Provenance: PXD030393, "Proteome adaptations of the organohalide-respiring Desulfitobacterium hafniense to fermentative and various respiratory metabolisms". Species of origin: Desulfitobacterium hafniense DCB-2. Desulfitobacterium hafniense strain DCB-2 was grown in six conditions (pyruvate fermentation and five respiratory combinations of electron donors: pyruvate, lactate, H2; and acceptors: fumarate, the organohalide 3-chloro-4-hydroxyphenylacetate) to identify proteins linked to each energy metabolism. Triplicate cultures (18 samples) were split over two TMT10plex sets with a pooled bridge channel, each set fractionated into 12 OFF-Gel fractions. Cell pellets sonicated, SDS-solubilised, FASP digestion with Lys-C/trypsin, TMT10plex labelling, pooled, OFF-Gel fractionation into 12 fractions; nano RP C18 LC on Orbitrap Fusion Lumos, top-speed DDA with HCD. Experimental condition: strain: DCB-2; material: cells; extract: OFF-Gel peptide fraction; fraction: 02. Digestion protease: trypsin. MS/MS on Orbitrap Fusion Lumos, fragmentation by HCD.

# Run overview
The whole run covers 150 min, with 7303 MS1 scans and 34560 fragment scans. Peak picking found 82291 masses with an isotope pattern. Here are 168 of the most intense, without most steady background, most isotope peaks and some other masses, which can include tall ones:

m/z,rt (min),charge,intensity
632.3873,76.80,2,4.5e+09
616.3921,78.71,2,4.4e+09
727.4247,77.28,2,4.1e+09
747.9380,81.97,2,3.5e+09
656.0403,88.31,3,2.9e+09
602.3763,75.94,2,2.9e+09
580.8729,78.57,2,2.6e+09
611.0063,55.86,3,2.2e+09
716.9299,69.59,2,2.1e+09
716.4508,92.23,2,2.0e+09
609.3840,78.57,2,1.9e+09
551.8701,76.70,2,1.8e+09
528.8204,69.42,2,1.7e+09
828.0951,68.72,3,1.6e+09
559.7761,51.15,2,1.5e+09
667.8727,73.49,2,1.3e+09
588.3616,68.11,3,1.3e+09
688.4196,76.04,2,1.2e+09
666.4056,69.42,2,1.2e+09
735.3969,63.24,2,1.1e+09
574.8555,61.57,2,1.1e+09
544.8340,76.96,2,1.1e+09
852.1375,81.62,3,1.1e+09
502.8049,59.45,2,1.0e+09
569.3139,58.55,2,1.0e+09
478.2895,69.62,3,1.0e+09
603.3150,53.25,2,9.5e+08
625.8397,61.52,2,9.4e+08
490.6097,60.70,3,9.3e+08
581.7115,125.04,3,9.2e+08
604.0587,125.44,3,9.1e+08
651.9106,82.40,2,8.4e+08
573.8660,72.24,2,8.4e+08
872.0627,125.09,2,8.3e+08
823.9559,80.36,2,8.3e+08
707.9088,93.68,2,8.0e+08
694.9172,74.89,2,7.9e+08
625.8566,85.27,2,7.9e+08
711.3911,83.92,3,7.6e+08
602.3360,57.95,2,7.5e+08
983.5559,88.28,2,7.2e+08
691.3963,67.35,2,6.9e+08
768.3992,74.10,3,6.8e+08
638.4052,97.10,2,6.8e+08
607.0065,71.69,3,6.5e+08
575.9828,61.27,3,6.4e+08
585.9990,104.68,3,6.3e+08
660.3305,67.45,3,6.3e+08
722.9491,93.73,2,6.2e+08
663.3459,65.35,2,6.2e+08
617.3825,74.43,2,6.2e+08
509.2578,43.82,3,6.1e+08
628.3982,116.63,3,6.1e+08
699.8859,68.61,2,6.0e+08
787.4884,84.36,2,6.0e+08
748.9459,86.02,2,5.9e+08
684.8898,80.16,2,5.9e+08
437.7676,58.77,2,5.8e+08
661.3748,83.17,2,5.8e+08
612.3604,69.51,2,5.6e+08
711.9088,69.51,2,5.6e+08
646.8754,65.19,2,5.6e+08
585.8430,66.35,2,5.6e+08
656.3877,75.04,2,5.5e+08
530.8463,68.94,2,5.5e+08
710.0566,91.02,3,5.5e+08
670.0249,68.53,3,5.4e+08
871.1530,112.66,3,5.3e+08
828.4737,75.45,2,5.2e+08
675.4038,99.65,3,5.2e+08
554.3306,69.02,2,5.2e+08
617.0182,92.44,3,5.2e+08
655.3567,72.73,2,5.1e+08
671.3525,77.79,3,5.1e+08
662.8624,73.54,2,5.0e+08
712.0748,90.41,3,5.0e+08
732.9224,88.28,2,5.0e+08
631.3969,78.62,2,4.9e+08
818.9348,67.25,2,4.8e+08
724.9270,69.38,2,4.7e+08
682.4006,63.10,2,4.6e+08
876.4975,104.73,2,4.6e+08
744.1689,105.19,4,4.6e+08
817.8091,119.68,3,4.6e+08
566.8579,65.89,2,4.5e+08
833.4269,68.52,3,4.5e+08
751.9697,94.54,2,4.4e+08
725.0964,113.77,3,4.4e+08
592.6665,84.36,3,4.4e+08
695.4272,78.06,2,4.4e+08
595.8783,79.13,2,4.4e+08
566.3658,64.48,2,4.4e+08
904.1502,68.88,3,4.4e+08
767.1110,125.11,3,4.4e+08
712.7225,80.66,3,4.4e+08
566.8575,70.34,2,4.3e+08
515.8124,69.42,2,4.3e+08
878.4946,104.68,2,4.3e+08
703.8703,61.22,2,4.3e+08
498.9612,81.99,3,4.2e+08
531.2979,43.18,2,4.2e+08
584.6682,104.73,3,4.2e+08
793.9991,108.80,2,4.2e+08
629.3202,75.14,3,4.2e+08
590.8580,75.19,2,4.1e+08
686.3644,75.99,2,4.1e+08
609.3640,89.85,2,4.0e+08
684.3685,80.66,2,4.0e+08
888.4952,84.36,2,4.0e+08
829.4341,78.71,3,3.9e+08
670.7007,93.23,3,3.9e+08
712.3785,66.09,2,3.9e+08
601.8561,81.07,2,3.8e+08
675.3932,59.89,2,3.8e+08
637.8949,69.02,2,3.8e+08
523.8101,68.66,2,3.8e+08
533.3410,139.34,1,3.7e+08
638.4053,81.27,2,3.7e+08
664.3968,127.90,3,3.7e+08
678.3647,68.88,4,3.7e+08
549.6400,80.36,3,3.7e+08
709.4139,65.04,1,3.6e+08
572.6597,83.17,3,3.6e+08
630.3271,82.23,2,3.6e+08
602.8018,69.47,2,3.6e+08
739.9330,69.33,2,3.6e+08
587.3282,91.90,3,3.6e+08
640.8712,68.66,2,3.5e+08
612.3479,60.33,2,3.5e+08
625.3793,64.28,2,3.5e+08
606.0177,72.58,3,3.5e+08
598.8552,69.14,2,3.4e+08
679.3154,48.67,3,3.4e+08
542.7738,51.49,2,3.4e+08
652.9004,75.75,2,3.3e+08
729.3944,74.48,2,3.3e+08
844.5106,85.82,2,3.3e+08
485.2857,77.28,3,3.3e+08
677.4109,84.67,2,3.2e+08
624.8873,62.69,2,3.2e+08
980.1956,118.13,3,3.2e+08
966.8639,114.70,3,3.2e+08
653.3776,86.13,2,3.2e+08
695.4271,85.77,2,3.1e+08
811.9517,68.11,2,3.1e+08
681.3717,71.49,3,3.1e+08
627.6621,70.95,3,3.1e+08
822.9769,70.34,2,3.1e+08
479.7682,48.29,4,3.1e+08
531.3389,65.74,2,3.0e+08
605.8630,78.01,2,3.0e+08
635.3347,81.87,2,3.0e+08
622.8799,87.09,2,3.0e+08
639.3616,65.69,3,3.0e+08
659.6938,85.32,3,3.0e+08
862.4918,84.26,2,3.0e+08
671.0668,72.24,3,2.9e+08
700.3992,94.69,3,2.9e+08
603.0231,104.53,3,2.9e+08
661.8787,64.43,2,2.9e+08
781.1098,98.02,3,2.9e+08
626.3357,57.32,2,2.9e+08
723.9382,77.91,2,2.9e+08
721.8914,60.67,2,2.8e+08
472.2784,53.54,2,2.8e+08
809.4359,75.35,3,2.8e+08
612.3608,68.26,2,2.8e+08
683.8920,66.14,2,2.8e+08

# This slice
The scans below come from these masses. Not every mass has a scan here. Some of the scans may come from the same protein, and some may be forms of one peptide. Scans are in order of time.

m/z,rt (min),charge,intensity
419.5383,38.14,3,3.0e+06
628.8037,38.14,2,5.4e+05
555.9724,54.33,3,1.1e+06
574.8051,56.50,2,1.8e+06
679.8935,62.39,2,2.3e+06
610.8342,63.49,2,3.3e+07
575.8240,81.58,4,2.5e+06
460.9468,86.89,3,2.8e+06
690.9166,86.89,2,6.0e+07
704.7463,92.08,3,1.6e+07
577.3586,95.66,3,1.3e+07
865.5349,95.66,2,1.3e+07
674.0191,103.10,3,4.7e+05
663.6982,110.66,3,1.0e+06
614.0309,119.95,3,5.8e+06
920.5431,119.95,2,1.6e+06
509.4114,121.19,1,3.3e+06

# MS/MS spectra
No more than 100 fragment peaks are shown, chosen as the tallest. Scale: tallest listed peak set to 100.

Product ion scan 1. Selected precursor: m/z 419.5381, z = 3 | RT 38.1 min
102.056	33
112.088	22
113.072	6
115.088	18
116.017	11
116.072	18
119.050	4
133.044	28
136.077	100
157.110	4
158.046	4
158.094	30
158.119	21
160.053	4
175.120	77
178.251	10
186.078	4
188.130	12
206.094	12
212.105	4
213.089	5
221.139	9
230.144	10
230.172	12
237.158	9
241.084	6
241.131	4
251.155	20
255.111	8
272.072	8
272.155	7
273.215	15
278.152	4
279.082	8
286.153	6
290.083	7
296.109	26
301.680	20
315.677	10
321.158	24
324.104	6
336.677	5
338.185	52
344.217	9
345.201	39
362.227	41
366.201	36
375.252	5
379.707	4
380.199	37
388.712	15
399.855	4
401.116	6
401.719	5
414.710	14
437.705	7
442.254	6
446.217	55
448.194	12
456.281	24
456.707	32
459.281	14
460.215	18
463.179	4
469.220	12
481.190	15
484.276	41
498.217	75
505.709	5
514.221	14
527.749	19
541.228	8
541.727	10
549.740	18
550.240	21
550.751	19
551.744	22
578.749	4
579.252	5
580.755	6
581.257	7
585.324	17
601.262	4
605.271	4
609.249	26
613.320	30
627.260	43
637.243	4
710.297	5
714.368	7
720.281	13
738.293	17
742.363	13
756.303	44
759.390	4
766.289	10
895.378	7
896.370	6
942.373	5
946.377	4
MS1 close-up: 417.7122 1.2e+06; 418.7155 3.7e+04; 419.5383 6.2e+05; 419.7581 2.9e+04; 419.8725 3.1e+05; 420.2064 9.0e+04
Possible sequences:
  [TMT6plex]-DREEC[Carbamidomethyl]YR: high, 99%
Fragment annotation: y1 (175.120), y2 (338.185), y3 (498.217), y4 (627.260), y5 (756.303), y6^2 (456.707), b1 (345.201), b2^2 (251.155), b3^2 (315.677), b4 (759.390), b4^2 (380.199), b5^2 (460.215), y1-H2O (157.110), y1-NH3 (158.094), y2-NH3 (321.158), y3-NH3 (481.190), y4-H2O (609.249), y5-H2O (738.293), y6-NH3 (895.378), y6-NH3^2 (448.194), b2-NH3 (484.276), b3-NH3 (613.320), b4-NH3 (742.363), internal EC[Carbamidomethyl]-H2O (272.072), internal RE (286.153), internal EC[Carbamidomethyl] (290.083), internal C[Carbamidomethyl]Y-CO (296.109), internal C[Carbamidomethyl]Y (324.104), imm(E) (102.056), imm(R-NH3) (112.088), imm(C(cam)) (133.044), imm(Y) (136.077), whole tag (230.172)

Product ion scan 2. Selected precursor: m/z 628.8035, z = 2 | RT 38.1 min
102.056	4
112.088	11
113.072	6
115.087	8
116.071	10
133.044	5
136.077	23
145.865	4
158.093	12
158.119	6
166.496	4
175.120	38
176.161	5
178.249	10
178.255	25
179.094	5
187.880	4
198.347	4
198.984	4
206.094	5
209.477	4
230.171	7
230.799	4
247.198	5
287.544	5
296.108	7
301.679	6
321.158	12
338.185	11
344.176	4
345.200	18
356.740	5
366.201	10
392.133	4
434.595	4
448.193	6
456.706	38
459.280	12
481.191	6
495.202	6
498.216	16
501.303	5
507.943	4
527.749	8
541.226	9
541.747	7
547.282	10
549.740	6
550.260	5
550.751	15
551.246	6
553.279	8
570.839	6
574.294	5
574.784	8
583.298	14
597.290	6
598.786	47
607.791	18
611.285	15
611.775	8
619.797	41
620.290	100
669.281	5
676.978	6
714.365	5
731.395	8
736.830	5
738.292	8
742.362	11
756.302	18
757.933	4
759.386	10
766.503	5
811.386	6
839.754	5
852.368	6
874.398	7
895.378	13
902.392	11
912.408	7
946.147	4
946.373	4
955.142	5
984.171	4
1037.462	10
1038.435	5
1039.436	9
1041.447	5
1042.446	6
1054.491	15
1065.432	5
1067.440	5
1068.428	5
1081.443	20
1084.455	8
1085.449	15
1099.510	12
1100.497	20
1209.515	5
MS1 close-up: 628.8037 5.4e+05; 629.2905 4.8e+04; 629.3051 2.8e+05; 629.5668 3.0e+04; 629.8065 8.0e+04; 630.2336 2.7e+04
The same neutral mass as scan 1, at another charge and at about the same time. Recurring here: that scan's b1, b4, y1, y2, y3, y5 and y6^2.
Possible sequences:
  [TMT6plex]-DREEC[Carbamidomethyl]YR: fairly high, 95%
Fragment annotation: y1 (175.120), y2 (338.185), y3 (498.216), y5 (756.302), y6 (912.408), y6^2 (456.706), b1 (345.200), b2 (501.303), b4 (759.386), b6^2 (541.747), y1-NH3 (158.093), y2-NH3 (321.158), y3-NH3 (481.191), y5-H2O (738.292), y6-NH3 (895.378), y6-NH3^2 (448.193), b4-NH3 (742.362), b5-NH3 (902.392), a4 (731.395), precursor-H2O^2 (619.797), precursor-NH3^2 (620.290), imm(E) (102.056), imm(R-NH3) (112.088), imm(C(cam)) (133.044), imm(Y) (136.077), whole tag (230.171)

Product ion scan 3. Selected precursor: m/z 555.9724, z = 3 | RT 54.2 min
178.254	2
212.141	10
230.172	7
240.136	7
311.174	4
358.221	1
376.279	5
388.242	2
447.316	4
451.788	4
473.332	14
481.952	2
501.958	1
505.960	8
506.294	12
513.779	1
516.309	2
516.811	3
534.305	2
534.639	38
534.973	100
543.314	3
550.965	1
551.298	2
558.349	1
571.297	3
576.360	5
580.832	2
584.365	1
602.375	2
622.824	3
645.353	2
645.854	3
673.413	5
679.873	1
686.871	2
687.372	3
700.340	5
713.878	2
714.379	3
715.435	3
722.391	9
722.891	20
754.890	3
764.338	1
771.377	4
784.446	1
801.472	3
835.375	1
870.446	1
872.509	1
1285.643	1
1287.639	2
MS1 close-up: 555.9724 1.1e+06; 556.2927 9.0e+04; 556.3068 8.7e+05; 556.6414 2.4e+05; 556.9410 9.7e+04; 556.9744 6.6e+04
Possible sequences:
  [TMT6plex]-M[Oxidation]EEEAVREAK[TMT6plex]: fairly high, 90%
Fragment annotation: y1 (376.279), y2 (447.316), y3 (576.360), y6^2 (451.788), y7^2 (516.309), y8^2 (580.832), y9^2 (645.353), b4 (764.338), b5 (835.375), y3-H2O (558.349), y4-NH3 (715.435), y4-NH3^2 (358.221), b3-CH4SO (571.297), b4-CH4SO (700.340), b5-CH4SO (771.377), b6-CH4SO (870.446), precursor-CH4SO^3 (534.639), whole tag (230.172), y9^2+i (645.854)

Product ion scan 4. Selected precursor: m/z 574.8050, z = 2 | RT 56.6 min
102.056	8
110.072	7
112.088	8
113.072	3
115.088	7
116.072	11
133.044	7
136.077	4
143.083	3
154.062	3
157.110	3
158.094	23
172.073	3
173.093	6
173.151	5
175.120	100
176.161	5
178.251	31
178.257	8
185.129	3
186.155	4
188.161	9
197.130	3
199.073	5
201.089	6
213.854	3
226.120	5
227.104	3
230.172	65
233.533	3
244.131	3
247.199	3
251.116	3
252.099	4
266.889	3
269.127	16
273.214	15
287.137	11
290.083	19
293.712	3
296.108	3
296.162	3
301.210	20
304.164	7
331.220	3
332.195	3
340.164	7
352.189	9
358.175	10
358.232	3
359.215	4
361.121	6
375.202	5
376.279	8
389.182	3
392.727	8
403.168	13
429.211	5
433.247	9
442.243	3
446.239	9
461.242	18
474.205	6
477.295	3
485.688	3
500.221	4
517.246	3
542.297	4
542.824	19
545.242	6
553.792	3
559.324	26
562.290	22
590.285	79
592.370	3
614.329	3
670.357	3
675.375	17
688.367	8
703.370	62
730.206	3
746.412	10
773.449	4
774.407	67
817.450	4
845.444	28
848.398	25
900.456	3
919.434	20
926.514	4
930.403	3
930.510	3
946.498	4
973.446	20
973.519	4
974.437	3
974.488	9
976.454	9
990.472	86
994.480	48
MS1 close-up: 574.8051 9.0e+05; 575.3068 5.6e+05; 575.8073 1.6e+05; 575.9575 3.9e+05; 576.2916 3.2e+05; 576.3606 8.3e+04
Possible sequences:
  [TMT6plex]-AC[Carbamidomethyl]ELAAQ[Deamidated]R: high, 99%
Fragment annotation: y1 (175.120), y2 (304.164), y3 (375.202), y4 (446.239), y5 (559.324), y6 (688.367), y7 (848.398), b1 (301.210), b2 (461.242), b3 (590.285), b4 (703.370), b5 (774.407), b6 (845.444), b7 (974.488), y1-H2O (157.110), y1-NH3 (158.094), y2-NH3 (287.137), y3-NH3 (358.175), y4-NH3 (429.211), y5-NH3 (542.297), y6-H2O (670.357), a1 (273.214), a2 (433.247), a3 (562.290), a4 (675.375), a5 (746.412), a6 (817.450), a7 (946.498), internal AA-CO (115.088), internal AA (143.083), internal AQ[Deamidated]-CO (173.093), internal LA (185.129), internal AQ[Deamidated] (201.089), internal C[Carbamidomethyl]E (290.083), internal C[Carbamidomethyl]EL (403.168), internal C[Carbamidomethyl]ELA (474.205), imm(E) (102.056), imm(R-NH3) (112.088), imm(C(cam)) (133.044), whole tag (230.172)

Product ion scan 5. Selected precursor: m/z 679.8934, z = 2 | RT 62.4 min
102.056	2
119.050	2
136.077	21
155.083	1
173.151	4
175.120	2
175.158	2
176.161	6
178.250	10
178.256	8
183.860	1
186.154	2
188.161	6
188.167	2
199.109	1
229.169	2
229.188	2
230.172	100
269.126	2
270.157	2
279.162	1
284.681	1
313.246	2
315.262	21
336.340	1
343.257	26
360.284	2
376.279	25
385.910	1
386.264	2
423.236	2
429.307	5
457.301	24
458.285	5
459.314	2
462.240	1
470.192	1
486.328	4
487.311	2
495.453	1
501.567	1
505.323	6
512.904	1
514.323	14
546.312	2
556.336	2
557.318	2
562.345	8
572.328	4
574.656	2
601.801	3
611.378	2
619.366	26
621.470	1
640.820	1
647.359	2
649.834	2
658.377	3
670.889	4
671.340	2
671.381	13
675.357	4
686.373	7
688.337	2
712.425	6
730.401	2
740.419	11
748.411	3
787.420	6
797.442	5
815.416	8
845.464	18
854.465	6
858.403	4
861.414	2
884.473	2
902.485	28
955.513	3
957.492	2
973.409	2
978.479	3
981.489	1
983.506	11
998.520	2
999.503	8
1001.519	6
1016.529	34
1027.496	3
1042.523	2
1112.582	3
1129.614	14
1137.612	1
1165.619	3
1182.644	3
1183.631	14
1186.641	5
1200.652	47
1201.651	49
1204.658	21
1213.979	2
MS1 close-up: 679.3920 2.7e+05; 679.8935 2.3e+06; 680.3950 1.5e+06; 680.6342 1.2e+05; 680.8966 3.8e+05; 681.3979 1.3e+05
Possible sequences:
  [TMT6plex]-LNGPQ[Deamidated]GGEK[TMT6plex]: high, 99%
Fragment annotation: y1 (376.279), y2 (505.323), y3 (562.345), y4 (619.366), y5 (748.411), y6 (845.464), y6^2 (423.236), y7 (902.485), y8 (1016.529), b1 (343.257), b2 (457.301), b3 (514.323), b4 (611.378), b5 (740.419), b6 (797.442), b7 (854.465), b8 (983.506), y2-H2O (487.311), y5-H2O (730.401), y7-H2O (884.473), y8-H2O (998.520), y8-NH3 (999.503), a1 (315.262), a2 (429.307), a3 (486.328), a5 (712.425), a8 (955.513), precursor-H2O^2 (670.889), precursor-NH3^2 (671.381), internal GP (155.083), internal NGP (269.126), internal PQ[Deamidated]GGE (470.192), imm(E) (102.056), whole tag (230.172)

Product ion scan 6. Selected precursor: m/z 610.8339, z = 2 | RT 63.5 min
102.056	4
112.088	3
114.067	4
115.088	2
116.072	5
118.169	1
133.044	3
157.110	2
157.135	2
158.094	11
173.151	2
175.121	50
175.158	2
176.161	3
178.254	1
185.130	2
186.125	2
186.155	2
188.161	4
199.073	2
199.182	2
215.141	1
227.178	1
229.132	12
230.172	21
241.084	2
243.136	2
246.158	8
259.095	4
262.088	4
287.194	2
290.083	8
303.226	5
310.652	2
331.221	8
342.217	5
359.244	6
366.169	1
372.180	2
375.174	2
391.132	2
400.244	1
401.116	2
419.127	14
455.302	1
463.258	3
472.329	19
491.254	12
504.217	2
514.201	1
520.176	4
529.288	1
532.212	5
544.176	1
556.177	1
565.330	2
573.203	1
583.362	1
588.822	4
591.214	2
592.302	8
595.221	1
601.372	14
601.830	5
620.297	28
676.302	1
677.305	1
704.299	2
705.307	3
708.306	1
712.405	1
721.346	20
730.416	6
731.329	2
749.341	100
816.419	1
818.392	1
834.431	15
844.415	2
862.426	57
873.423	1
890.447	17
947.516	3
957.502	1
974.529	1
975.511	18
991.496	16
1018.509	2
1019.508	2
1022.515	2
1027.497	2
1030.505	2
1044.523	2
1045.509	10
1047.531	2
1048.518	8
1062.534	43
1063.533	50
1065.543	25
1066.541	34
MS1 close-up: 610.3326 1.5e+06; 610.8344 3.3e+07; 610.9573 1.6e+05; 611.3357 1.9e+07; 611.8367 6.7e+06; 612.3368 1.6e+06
Possible sequences:
  [TMT6plex]-TC[Carbamidomethyl]EEIIAR: high, 99%
Fragment annotation: y1 (175.121), y2 (246.158), y3 (359.244), y4 (472.329), y5 (601.372), y6 (730.416), y7 (890.447), b1 (331.221), b2 (491.254), b3 (620.297), b4 (749.341), b5 (862.426), b6 (975.511), y1-H2O (157.110), y1-NH3 (158.094), y2-NH3 (229.132), y3-NH3 (342.217), y4-NH3 (455.302), y5-H2O (583.362), y6-H2O (712.405), y7-NH3 (873.423), b4-H2O (731.329), b5-H2O (844.415), b6-H2O (957.502), a1 (303.226), a2 (463.258), a3 (592.302), a4 (721.346), a5 (834.431), a6 (947.516), precursor-H2O^2 (601.830), internal IA-CO (157.135), internal IA (185.130), internal II-CO (199.182), internal EI-CO (215.141), internal II (227.178), internal EE-H2O (241.084), internal EI (243.136), internal EE (259.095), internal C[Carbamidomethyl]E-CO (262.088), internal C[Carbamidomethyl]E (290.083), internal EEI (372.180), internal C[Carbamidomethyl]EE-H2O (401.116), internal C[Carbamidomethyl]EE (419.127), internal C[Carbamidomethyl]EEI (532.212), imm(E) (102.056), imm(R-NH3) (112.088), imm(C(cam)) (133.044), whole tag (230.172)

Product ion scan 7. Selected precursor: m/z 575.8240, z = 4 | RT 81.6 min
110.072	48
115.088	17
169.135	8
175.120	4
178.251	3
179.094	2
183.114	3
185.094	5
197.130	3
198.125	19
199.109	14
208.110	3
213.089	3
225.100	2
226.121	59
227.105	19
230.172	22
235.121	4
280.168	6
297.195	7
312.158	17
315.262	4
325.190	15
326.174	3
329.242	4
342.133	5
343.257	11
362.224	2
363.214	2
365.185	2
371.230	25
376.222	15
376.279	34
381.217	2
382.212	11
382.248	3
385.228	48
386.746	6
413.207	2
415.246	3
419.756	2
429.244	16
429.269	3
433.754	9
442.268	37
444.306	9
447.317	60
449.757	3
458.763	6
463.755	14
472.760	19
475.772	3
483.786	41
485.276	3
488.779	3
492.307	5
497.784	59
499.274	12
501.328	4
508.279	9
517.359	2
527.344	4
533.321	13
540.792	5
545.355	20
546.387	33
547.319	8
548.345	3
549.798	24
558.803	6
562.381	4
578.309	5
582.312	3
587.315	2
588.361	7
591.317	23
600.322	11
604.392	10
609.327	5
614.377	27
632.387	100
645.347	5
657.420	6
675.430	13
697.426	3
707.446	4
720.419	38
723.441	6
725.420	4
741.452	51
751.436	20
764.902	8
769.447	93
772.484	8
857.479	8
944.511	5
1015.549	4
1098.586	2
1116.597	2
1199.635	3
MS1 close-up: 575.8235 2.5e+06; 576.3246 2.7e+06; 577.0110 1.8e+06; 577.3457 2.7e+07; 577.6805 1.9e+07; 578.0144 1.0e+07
Possible sequences:
  [TMT6plex]-VYLDHSATTPVDPEVAK[TMT6plex]: high, 99%
Fragment annotation: y1 (376.279), y2 (447.317), y3 (546.387), y4 (675.430), y5 (772.484), y5^2 (386.746), b1 (329.242), b2 (492.307), b4 (720.419), b5 (857.479), b5^2 (429.244), b6 (944.511), b6^2 (472.760), b7 (1015.549), b7^2 (508.279), b8 (1116.597), b8^2 (558.803), b9^2 (609.327), b12^2 (764.902), y4-H2O (657.420), y7-NH3^2 (485.276), y8-H2O^2 (533.321), b6-H2O^2 (463.755), b7-H2O^2 (499.274), b8-H2O (1098.586), b8-H2O^2 (549.798), b9-H2O (1199.635), b9-H2O^2 (600.322), internal PVD (312.158), internal PEV (326.174), internal DPE (342.133), internal TPVD (413.207), imm(H) (110.072), whole tag (230.172)

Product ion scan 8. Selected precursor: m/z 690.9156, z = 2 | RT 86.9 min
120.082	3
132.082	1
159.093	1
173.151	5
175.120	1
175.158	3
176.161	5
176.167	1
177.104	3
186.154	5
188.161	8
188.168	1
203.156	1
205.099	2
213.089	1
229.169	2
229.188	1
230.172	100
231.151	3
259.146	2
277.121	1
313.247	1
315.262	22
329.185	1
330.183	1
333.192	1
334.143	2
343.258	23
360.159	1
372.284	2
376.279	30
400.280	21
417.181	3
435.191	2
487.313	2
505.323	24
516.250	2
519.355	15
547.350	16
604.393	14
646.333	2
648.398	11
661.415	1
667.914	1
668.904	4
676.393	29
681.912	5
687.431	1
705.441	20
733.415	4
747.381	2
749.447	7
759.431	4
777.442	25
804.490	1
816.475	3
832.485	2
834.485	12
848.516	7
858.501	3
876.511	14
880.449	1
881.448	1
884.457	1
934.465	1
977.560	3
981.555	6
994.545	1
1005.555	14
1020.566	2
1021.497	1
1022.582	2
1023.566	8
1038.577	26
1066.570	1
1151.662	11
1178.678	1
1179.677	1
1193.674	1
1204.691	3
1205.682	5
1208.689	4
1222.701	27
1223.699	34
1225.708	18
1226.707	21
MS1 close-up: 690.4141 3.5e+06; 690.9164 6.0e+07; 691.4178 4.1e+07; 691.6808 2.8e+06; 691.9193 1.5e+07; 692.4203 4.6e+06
Possible sequences:
  [TMT6plex]-LGFETVEK[TMT6plex]: high, 99%
Fragment annotation: y1 (376.279), y2 (505.323), y3 (604.393), y4 (705.441), y5 (834.485), y6 (981.555), y7 (1038.577), b1 (343.258), b2 (400.280), b3 (547.350), b4 (676.393), b5 (777.442), b6 (876.511), b7 (1005.555), y2-H2O (487.313), y4-H2O (687.431), y5-H2O (816.475), y7-H2O (1020.566), b5-H2O (759.431), b6-H2O (858.501), a1 (315.262), a2 (372.284), a3 (519.355), a4 (648.398), a5 (749.447), a6 (848.516), a7 (977.560), precursor-H2O^2 (681.912), internal GF-CO (177.104), internal GF (205.099), internal FE (277.121), internal GFE (334.143), internal GFET (435.191), imm(F) (120.082), whole tag (230.172)

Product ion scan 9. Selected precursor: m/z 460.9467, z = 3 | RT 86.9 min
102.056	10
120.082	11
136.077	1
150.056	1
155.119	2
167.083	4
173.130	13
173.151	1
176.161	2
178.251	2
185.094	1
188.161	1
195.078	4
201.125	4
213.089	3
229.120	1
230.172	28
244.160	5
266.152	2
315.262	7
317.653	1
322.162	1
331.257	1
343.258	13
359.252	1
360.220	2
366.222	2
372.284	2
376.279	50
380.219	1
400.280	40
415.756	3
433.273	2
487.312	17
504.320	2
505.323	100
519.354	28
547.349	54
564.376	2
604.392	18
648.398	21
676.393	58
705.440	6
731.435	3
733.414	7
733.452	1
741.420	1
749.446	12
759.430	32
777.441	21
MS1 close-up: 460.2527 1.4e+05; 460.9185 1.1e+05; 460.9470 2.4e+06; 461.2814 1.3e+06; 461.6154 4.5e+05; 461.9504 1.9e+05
The same neutral mass as scan 8, at another charge and at about the same time. The peaks in common include that scan's b2, b3, b4, b5, y1, y2, y3 and y4.
Possible sequences:
  [TMT6plex]-LGFETVEK[TMT6plex]: high, 99%
Fragment annotation: y1 (376.279), y2 (505.323), y3 (604.392), y4 (705.440), b1 (343.258), b2 (400.280), b3 (547.349), b4 (676.393), b5 (777.441), y1-NH3 (359.252), y2-H2O (487.312), y2-H2O^2 (244.160), b5-H2O (759.430), a1 (315.262), a2 (372.284), a3 (519.354), a4 (648.398), a5 (749.446), internal TV-CO (173.130), internal TV (201.125), internal VE (229.120), imm(E) (102.056), imm(F) (120.082), whole tag (230.172)

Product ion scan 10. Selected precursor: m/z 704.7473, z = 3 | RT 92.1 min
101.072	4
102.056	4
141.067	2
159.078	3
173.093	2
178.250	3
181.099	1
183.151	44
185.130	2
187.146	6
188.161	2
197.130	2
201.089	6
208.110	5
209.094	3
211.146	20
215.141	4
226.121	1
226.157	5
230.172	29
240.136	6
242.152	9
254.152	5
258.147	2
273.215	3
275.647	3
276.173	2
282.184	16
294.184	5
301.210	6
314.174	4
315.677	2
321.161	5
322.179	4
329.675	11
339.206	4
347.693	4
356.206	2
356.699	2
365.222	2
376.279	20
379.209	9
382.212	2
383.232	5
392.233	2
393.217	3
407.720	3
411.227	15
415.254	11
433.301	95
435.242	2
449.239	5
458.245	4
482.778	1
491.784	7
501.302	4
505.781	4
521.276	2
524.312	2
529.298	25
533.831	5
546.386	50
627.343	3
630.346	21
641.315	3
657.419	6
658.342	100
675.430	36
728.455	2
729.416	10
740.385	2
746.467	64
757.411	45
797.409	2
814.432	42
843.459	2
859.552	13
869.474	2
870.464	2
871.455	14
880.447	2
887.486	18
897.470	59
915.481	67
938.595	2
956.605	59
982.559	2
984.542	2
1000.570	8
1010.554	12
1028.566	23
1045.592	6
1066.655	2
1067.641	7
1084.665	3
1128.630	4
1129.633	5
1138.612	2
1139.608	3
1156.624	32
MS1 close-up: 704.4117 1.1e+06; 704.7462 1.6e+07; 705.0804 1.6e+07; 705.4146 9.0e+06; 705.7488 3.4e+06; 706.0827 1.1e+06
Possible sequences:
  [TMT6plex]-ANNEVGTIQPIAEIGK[TMT6plex]: high, 99%
Fragment annotation: y1 (376.279), y2 (433.301), y3 (546.386), y4 (675.430), y5 (746.467), y6 (859.552), y7 (956.605), y8 (1084.665), b1 (301.210), b2 (415.254), b3 (529.298), b4 (658.342), b5 (757.411), b6 (814.432), b7 (915.481), b8 (1028.566), b9 (1156.624), y4-H2O (657.419), y5-H2O (728.455), y5-NH3^2 (365.222), y7-H2O (938.595), y8-H2O (1066.655), y8-NH3 (1067.641), y8-H2O^2 (533.831), b4-NH3 (641.315), b5-NH3 (740.385), b6-NH3 (797.409), b7-H2O (897.470), b8-H2O (1010.554), b9-H2O (1138.612), b9-NH3 (1139.608), a1 (273.215), a3 (501.302), a4 (630.346), a5 (729.416), a7 (887.486), a8 (1000.570), a9 (1128.630), internal GT-H2O (141.067), internal GT (159.078), internal AE-CO (173.093), internal PI-CO (183.151), internal IA (185.130), internal TI-CO (187.146), internal TI-H2O (197.130), internal AE (201.089), internal PI (211.146), internal TI (215.141), internal QP (226.121), internal VGT-H2O (240.136), internal IQ (242.152), internal VGT (258.147), internal PIA (282.184), internal IAE (314.174), internal IQP (339.206), internal PIAE (411.227), internal PIAEI (524.312), imm(Q) (101.072), imm(E) (102.056), whole tag (230.172), a9+i (1129.633)

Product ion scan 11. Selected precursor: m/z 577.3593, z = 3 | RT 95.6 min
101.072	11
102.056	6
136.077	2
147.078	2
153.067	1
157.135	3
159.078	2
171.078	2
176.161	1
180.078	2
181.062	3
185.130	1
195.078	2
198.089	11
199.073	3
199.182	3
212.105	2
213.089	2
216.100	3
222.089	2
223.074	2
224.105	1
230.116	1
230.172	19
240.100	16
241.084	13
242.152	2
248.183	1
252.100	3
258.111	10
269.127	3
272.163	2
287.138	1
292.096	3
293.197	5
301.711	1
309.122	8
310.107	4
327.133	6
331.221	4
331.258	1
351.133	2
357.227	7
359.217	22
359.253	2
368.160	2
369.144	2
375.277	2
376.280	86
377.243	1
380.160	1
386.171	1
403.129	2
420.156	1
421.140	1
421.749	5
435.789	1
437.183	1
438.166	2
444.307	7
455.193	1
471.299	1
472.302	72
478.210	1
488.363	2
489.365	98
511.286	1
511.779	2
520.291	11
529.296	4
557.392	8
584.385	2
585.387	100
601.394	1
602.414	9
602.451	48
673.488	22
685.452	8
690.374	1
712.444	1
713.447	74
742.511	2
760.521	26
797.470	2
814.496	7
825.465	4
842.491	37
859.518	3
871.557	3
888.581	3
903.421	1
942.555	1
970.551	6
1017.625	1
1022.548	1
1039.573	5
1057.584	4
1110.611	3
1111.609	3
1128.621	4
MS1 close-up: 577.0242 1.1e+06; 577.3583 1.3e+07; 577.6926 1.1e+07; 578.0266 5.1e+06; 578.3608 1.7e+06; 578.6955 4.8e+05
Possible sequences:
  [TMT6plex]-ELLQEQSALLK[TMT6plex]: high, 99%
Fragment annotation: y1 (376.280), y2 (489.365), y3 (602.451), y4 (673.488), y5 (760.521), y6 (888.581), y7 (1017.625), b1 (359.217), b2 (472.302), b3 (585.387), b4 (713.447), b5 (842.491), b6 (970.551), b7 (1057.584), b8 (1128.621), y1-NH3 (359.253), y5-H2O (742.511), y6-NH3 (871.557), y6-H2O^2 (435.789), b5-NH3 (825.465), b7-H2O (1039.573), b8-H2O (1110.611), a1 (331.221), a2 (444.307), a3 (557.392), a4 (685.452), a5 (814.496), a6 (942.555), internal AL-CO (157.135), internal SA (159.078), internal AL (185.130), internal QS-H2O (198.089), internal QS (216.100), internal QE-CO (230.116), internal QE-H2O (240.100), internal LQ (242.152), internal QE (258.111), internal QSA-H2O (269.127), internal SAL (272.163), internal QSA (287.138), internal QEQ-H2O (368.160), internal QEQ (386.171), imm(Q) (101.072), imm(E) (102.056), whole tag (230.172), b8-H2O+i (1111.609)

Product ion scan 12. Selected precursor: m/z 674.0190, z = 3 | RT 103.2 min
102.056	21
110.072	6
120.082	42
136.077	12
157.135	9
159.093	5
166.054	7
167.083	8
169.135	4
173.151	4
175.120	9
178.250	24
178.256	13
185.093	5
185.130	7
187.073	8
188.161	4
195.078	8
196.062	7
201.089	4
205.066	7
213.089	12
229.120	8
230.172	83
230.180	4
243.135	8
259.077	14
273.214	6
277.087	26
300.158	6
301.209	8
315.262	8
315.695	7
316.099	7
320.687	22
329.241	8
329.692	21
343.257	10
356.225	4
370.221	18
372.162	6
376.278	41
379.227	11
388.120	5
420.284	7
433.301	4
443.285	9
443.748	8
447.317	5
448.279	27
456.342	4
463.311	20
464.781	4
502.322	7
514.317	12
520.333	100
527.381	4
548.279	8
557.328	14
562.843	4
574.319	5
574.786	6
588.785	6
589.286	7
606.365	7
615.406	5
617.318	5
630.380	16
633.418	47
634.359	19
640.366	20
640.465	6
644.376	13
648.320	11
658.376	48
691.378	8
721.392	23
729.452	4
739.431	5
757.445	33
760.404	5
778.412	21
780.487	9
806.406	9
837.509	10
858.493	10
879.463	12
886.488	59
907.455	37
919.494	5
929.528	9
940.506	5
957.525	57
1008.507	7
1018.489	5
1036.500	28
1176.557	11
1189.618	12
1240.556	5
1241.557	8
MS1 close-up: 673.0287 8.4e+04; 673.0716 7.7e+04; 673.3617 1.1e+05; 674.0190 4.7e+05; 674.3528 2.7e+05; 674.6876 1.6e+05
Possible sequences:
  [TMT6plex]-AFWSGEEM[Oxidation]GFLGSK[TMT6plex]: high, 99%
Fragment annotation: y1 (376.278), y2 (463.311), y3 (520.333), y4 (633.418), y5 (780.487), y6 (837.509), b1 (301.209), b2 (448.279), b3 (634.359), b4 (721.392), b5 (778.412), b6 (907.455), b7 (1036.500), b9 (1240.556), y3-H2O (502.322), y4-H2O (615.406), b5-H2O (760.404), b7-H2O (1018.489), b9-CH4SO (1176.557), a1 (273.214), a2 (420.284), a3 (606.365), a6 (879.463), a7 (1008.507), imm(E) (102.056), imm(F) (120.082), imm(W) (159.093), whole tag (230.172), b9+i (1241.557)

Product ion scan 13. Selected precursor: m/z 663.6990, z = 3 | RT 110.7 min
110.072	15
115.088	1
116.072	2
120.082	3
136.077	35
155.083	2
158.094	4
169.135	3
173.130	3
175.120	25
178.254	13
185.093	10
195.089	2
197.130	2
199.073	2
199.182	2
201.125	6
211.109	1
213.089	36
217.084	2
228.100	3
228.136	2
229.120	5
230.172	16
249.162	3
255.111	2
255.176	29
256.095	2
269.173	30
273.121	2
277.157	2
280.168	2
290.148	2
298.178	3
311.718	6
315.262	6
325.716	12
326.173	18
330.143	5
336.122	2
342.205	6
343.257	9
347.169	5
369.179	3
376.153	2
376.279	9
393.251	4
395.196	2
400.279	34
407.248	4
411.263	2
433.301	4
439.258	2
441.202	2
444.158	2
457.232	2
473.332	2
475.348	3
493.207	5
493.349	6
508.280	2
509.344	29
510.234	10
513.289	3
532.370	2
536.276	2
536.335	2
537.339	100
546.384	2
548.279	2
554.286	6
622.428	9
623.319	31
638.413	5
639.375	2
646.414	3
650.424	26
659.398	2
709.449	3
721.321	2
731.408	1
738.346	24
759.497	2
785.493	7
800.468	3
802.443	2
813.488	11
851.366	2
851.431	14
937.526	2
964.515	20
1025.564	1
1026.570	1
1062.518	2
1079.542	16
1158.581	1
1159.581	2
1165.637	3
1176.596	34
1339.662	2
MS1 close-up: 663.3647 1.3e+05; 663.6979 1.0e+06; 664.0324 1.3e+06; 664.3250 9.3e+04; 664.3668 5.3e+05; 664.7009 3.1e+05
Possible sequences:
  [TMT6plex]-LGHLYPDLLDLYGDR: high, 99%
Fragment annotation: y1 (175.120), y2 (290.148), y3 (347.169), y4 (510.234), y5 (623.319), y6 (738.346), y7 (851.431), y8 (964.515), y9 (1079.542), y10 (1176.596), y11 (1339.662), b1 (343.257), b2 (400.279), b3 (537.339), b3^2 (269.173), b4 (650.424), b4^2 (325.716), b5 (813.488), b5^2 (407.248), b7 (1025.564), b7^2 (513.289), y1-NH3 (158.094), y2-NH3 (273.121), y3-NH3 (330.143), y4-NH3 (493.207), y6-NH3 (721.321), y9-NH3 (1062.518), y10-H2O (1158.581), y10-NH3 (1159.581), a1 (315.262), a3 (509.344), a4 (622.428), a5 (785.493), internal PD-CO (185.093), internal GH (195.089), internal DL-CO (201.125), internal PD (213.089), internal DL (229.120), internal LY-CO (249.162), internal LY (277.157), internal PDL (326.173), internal YGD (336.122), internal DLL (342.205), internal YPD (376.153), internal PDLL (439.258), internal DLLD (457.232), internal PDLLD (554.286), imm(H) (110.072), imm(Y) (136.077), whole tag (230.172), b7+i (1026.570)

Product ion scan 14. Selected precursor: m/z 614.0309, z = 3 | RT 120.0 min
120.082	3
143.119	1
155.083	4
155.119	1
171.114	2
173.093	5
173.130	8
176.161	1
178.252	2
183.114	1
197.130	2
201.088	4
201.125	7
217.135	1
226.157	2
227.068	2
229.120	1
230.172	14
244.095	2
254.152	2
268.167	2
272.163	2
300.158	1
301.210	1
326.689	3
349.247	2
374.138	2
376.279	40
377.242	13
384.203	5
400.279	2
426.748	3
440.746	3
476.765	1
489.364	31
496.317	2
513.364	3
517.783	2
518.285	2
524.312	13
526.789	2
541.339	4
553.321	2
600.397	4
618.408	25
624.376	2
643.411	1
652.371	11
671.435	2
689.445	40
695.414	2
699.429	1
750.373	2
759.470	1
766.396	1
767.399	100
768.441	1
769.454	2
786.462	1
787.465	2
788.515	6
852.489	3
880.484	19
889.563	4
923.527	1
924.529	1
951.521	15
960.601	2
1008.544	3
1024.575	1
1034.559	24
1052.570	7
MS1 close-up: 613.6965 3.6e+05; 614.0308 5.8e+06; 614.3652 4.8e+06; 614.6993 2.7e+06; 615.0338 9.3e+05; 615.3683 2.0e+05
Possible sequences:
  [TMT6plex]-FFQDIATVAEIK[TMT6plex]: high, 99%
Fragment annotation: y1 (376.279), y2 (489.364), y3 (618.408), y4 (689.445), y5 (788.515), y6 (889.563), y7 (960.601), b1 (377.242), b2 (524.312), b3 (652.371), b4 (767.399), b5 (880.484), b6 (951.521), b7 (1052.570), y3-H2O (600.397), y4-H2O (671.435), b4-NH3 (750.373), b7-H2O (1034.559), a1 (349.247), a2 (496.317), a3 (624.376), a5 (852.489), a6 (923.527), a7 (1024.575), internal VA-CO (143.119), internal AT-H2O (155.083), internal VA (171.114), internal AT (173.093), internal TV-CO (173.130), internal TV-H2O (183.114), internal AE (201.088), internal TV (201.125), internal DI (229.120), internal QD (244.095), internal ATV-H2O (254.152), internal ATV (272.163), internal DIA (300.158), imm(F) (120.082), whole tag (230.172), a6+i (924.529)

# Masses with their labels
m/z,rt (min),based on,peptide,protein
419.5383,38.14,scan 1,[TMT6plex]-DREEC[Carbamidomethyl]YR,"TrpR like protein, YerC/YecD (B8FP15)"
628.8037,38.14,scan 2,[TMT6plex]-DREEC[Carbamidomethyl]YR,"TrpR like protein, YerC/YecD (B8FP15)"
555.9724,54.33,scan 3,[TMT6plex]-M[Oxidation]EEEAVREAK[TMT6plex],iscS
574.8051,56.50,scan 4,[TMT6plex]-AC[Carbamidomethyl]ELAAQ[Deamidated]R,iscS
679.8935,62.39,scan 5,[TMT6plex]-LNGPQ[Deamidated]GGEK[TMT6plex],iscS
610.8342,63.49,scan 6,[TMT6plex]-TC[Carbamidomethyl]EEIIAR,Nitrite and sulphite reductase 4Fe-4S region (B8FX45)
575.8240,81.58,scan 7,[TMT6plex]-VYLDHSATTPVDPEVAK[TMT6plex],iscS
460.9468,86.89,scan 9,[TMT6plex]-LGFETVEK[TMT6plex],Nitrite and sulphite reductase 4Fe-4S region (B8FX45)
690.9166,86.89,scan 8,[TMT6plex]-LGFETVEK[TMT6plex],Nitrite and sulphite reductase 4Fe-4S region (B8FX45)
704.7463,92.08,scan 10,[TMT6plex]-ANNEVGTIQPIAEIGK[TMT6plex],iscS
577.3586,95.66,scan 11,[TMT6plex]-ELLQEQSALLK[TMT6plex],Nitrite and sulphite reductase 4Fe-4S region (B8FX45)
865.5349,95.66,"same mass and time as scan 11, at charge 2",[TMT6plex]-ELLQEQSALLK[TMT6plex],Nitrite and sulphite reductase 4Fe-4S region (B8FX45)
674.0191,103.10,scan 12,[TMT6plex]-AFWSGEEM[Oxidation]GFLGSK[TMT6plex],Peptidase M28 (B8FTW6)
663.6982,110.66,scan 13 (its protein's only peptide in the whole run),[TMT6plex]-LGHLYPDLLDLYGDR,gatD (rests on one peptide)
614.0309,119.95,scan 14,[TMT6plex]-FFQDIATVAEIK[TMT6plex],"TrpR like protein, YerC/YecD (B8FP15)"
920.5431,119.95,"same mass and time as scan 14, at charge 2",[TMT6plex]-FFQDIATVAEIK[TMT6plex],"TrpR like protein, YerC/YecD (B8FP15)"
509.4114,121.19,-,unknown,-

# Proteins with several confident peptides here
- Scans 1, 2 and 14: 2 peptides of TrpR like protein, YerC/YecD (Dhaf_1488, B8FP15). These scans cover residues 34-52 of its 113 residues.
- Scans 3, 4, 5, 7 and 10: 5 peptides of Cysteine desulfurase IscS (iscS, B8FQR1). These scans cover residues 4-20, 149-164, 249-266 and 284-292 of its 400 residues.
- Scans 6, 8, 9 and 11: 3 peptides of Nitrite and sulphite reductase 4Fe-4S region (Dhaf_0868, B8FX45). These scans cover residues 14-21, 122-132 and 341-348 of its 352 residues.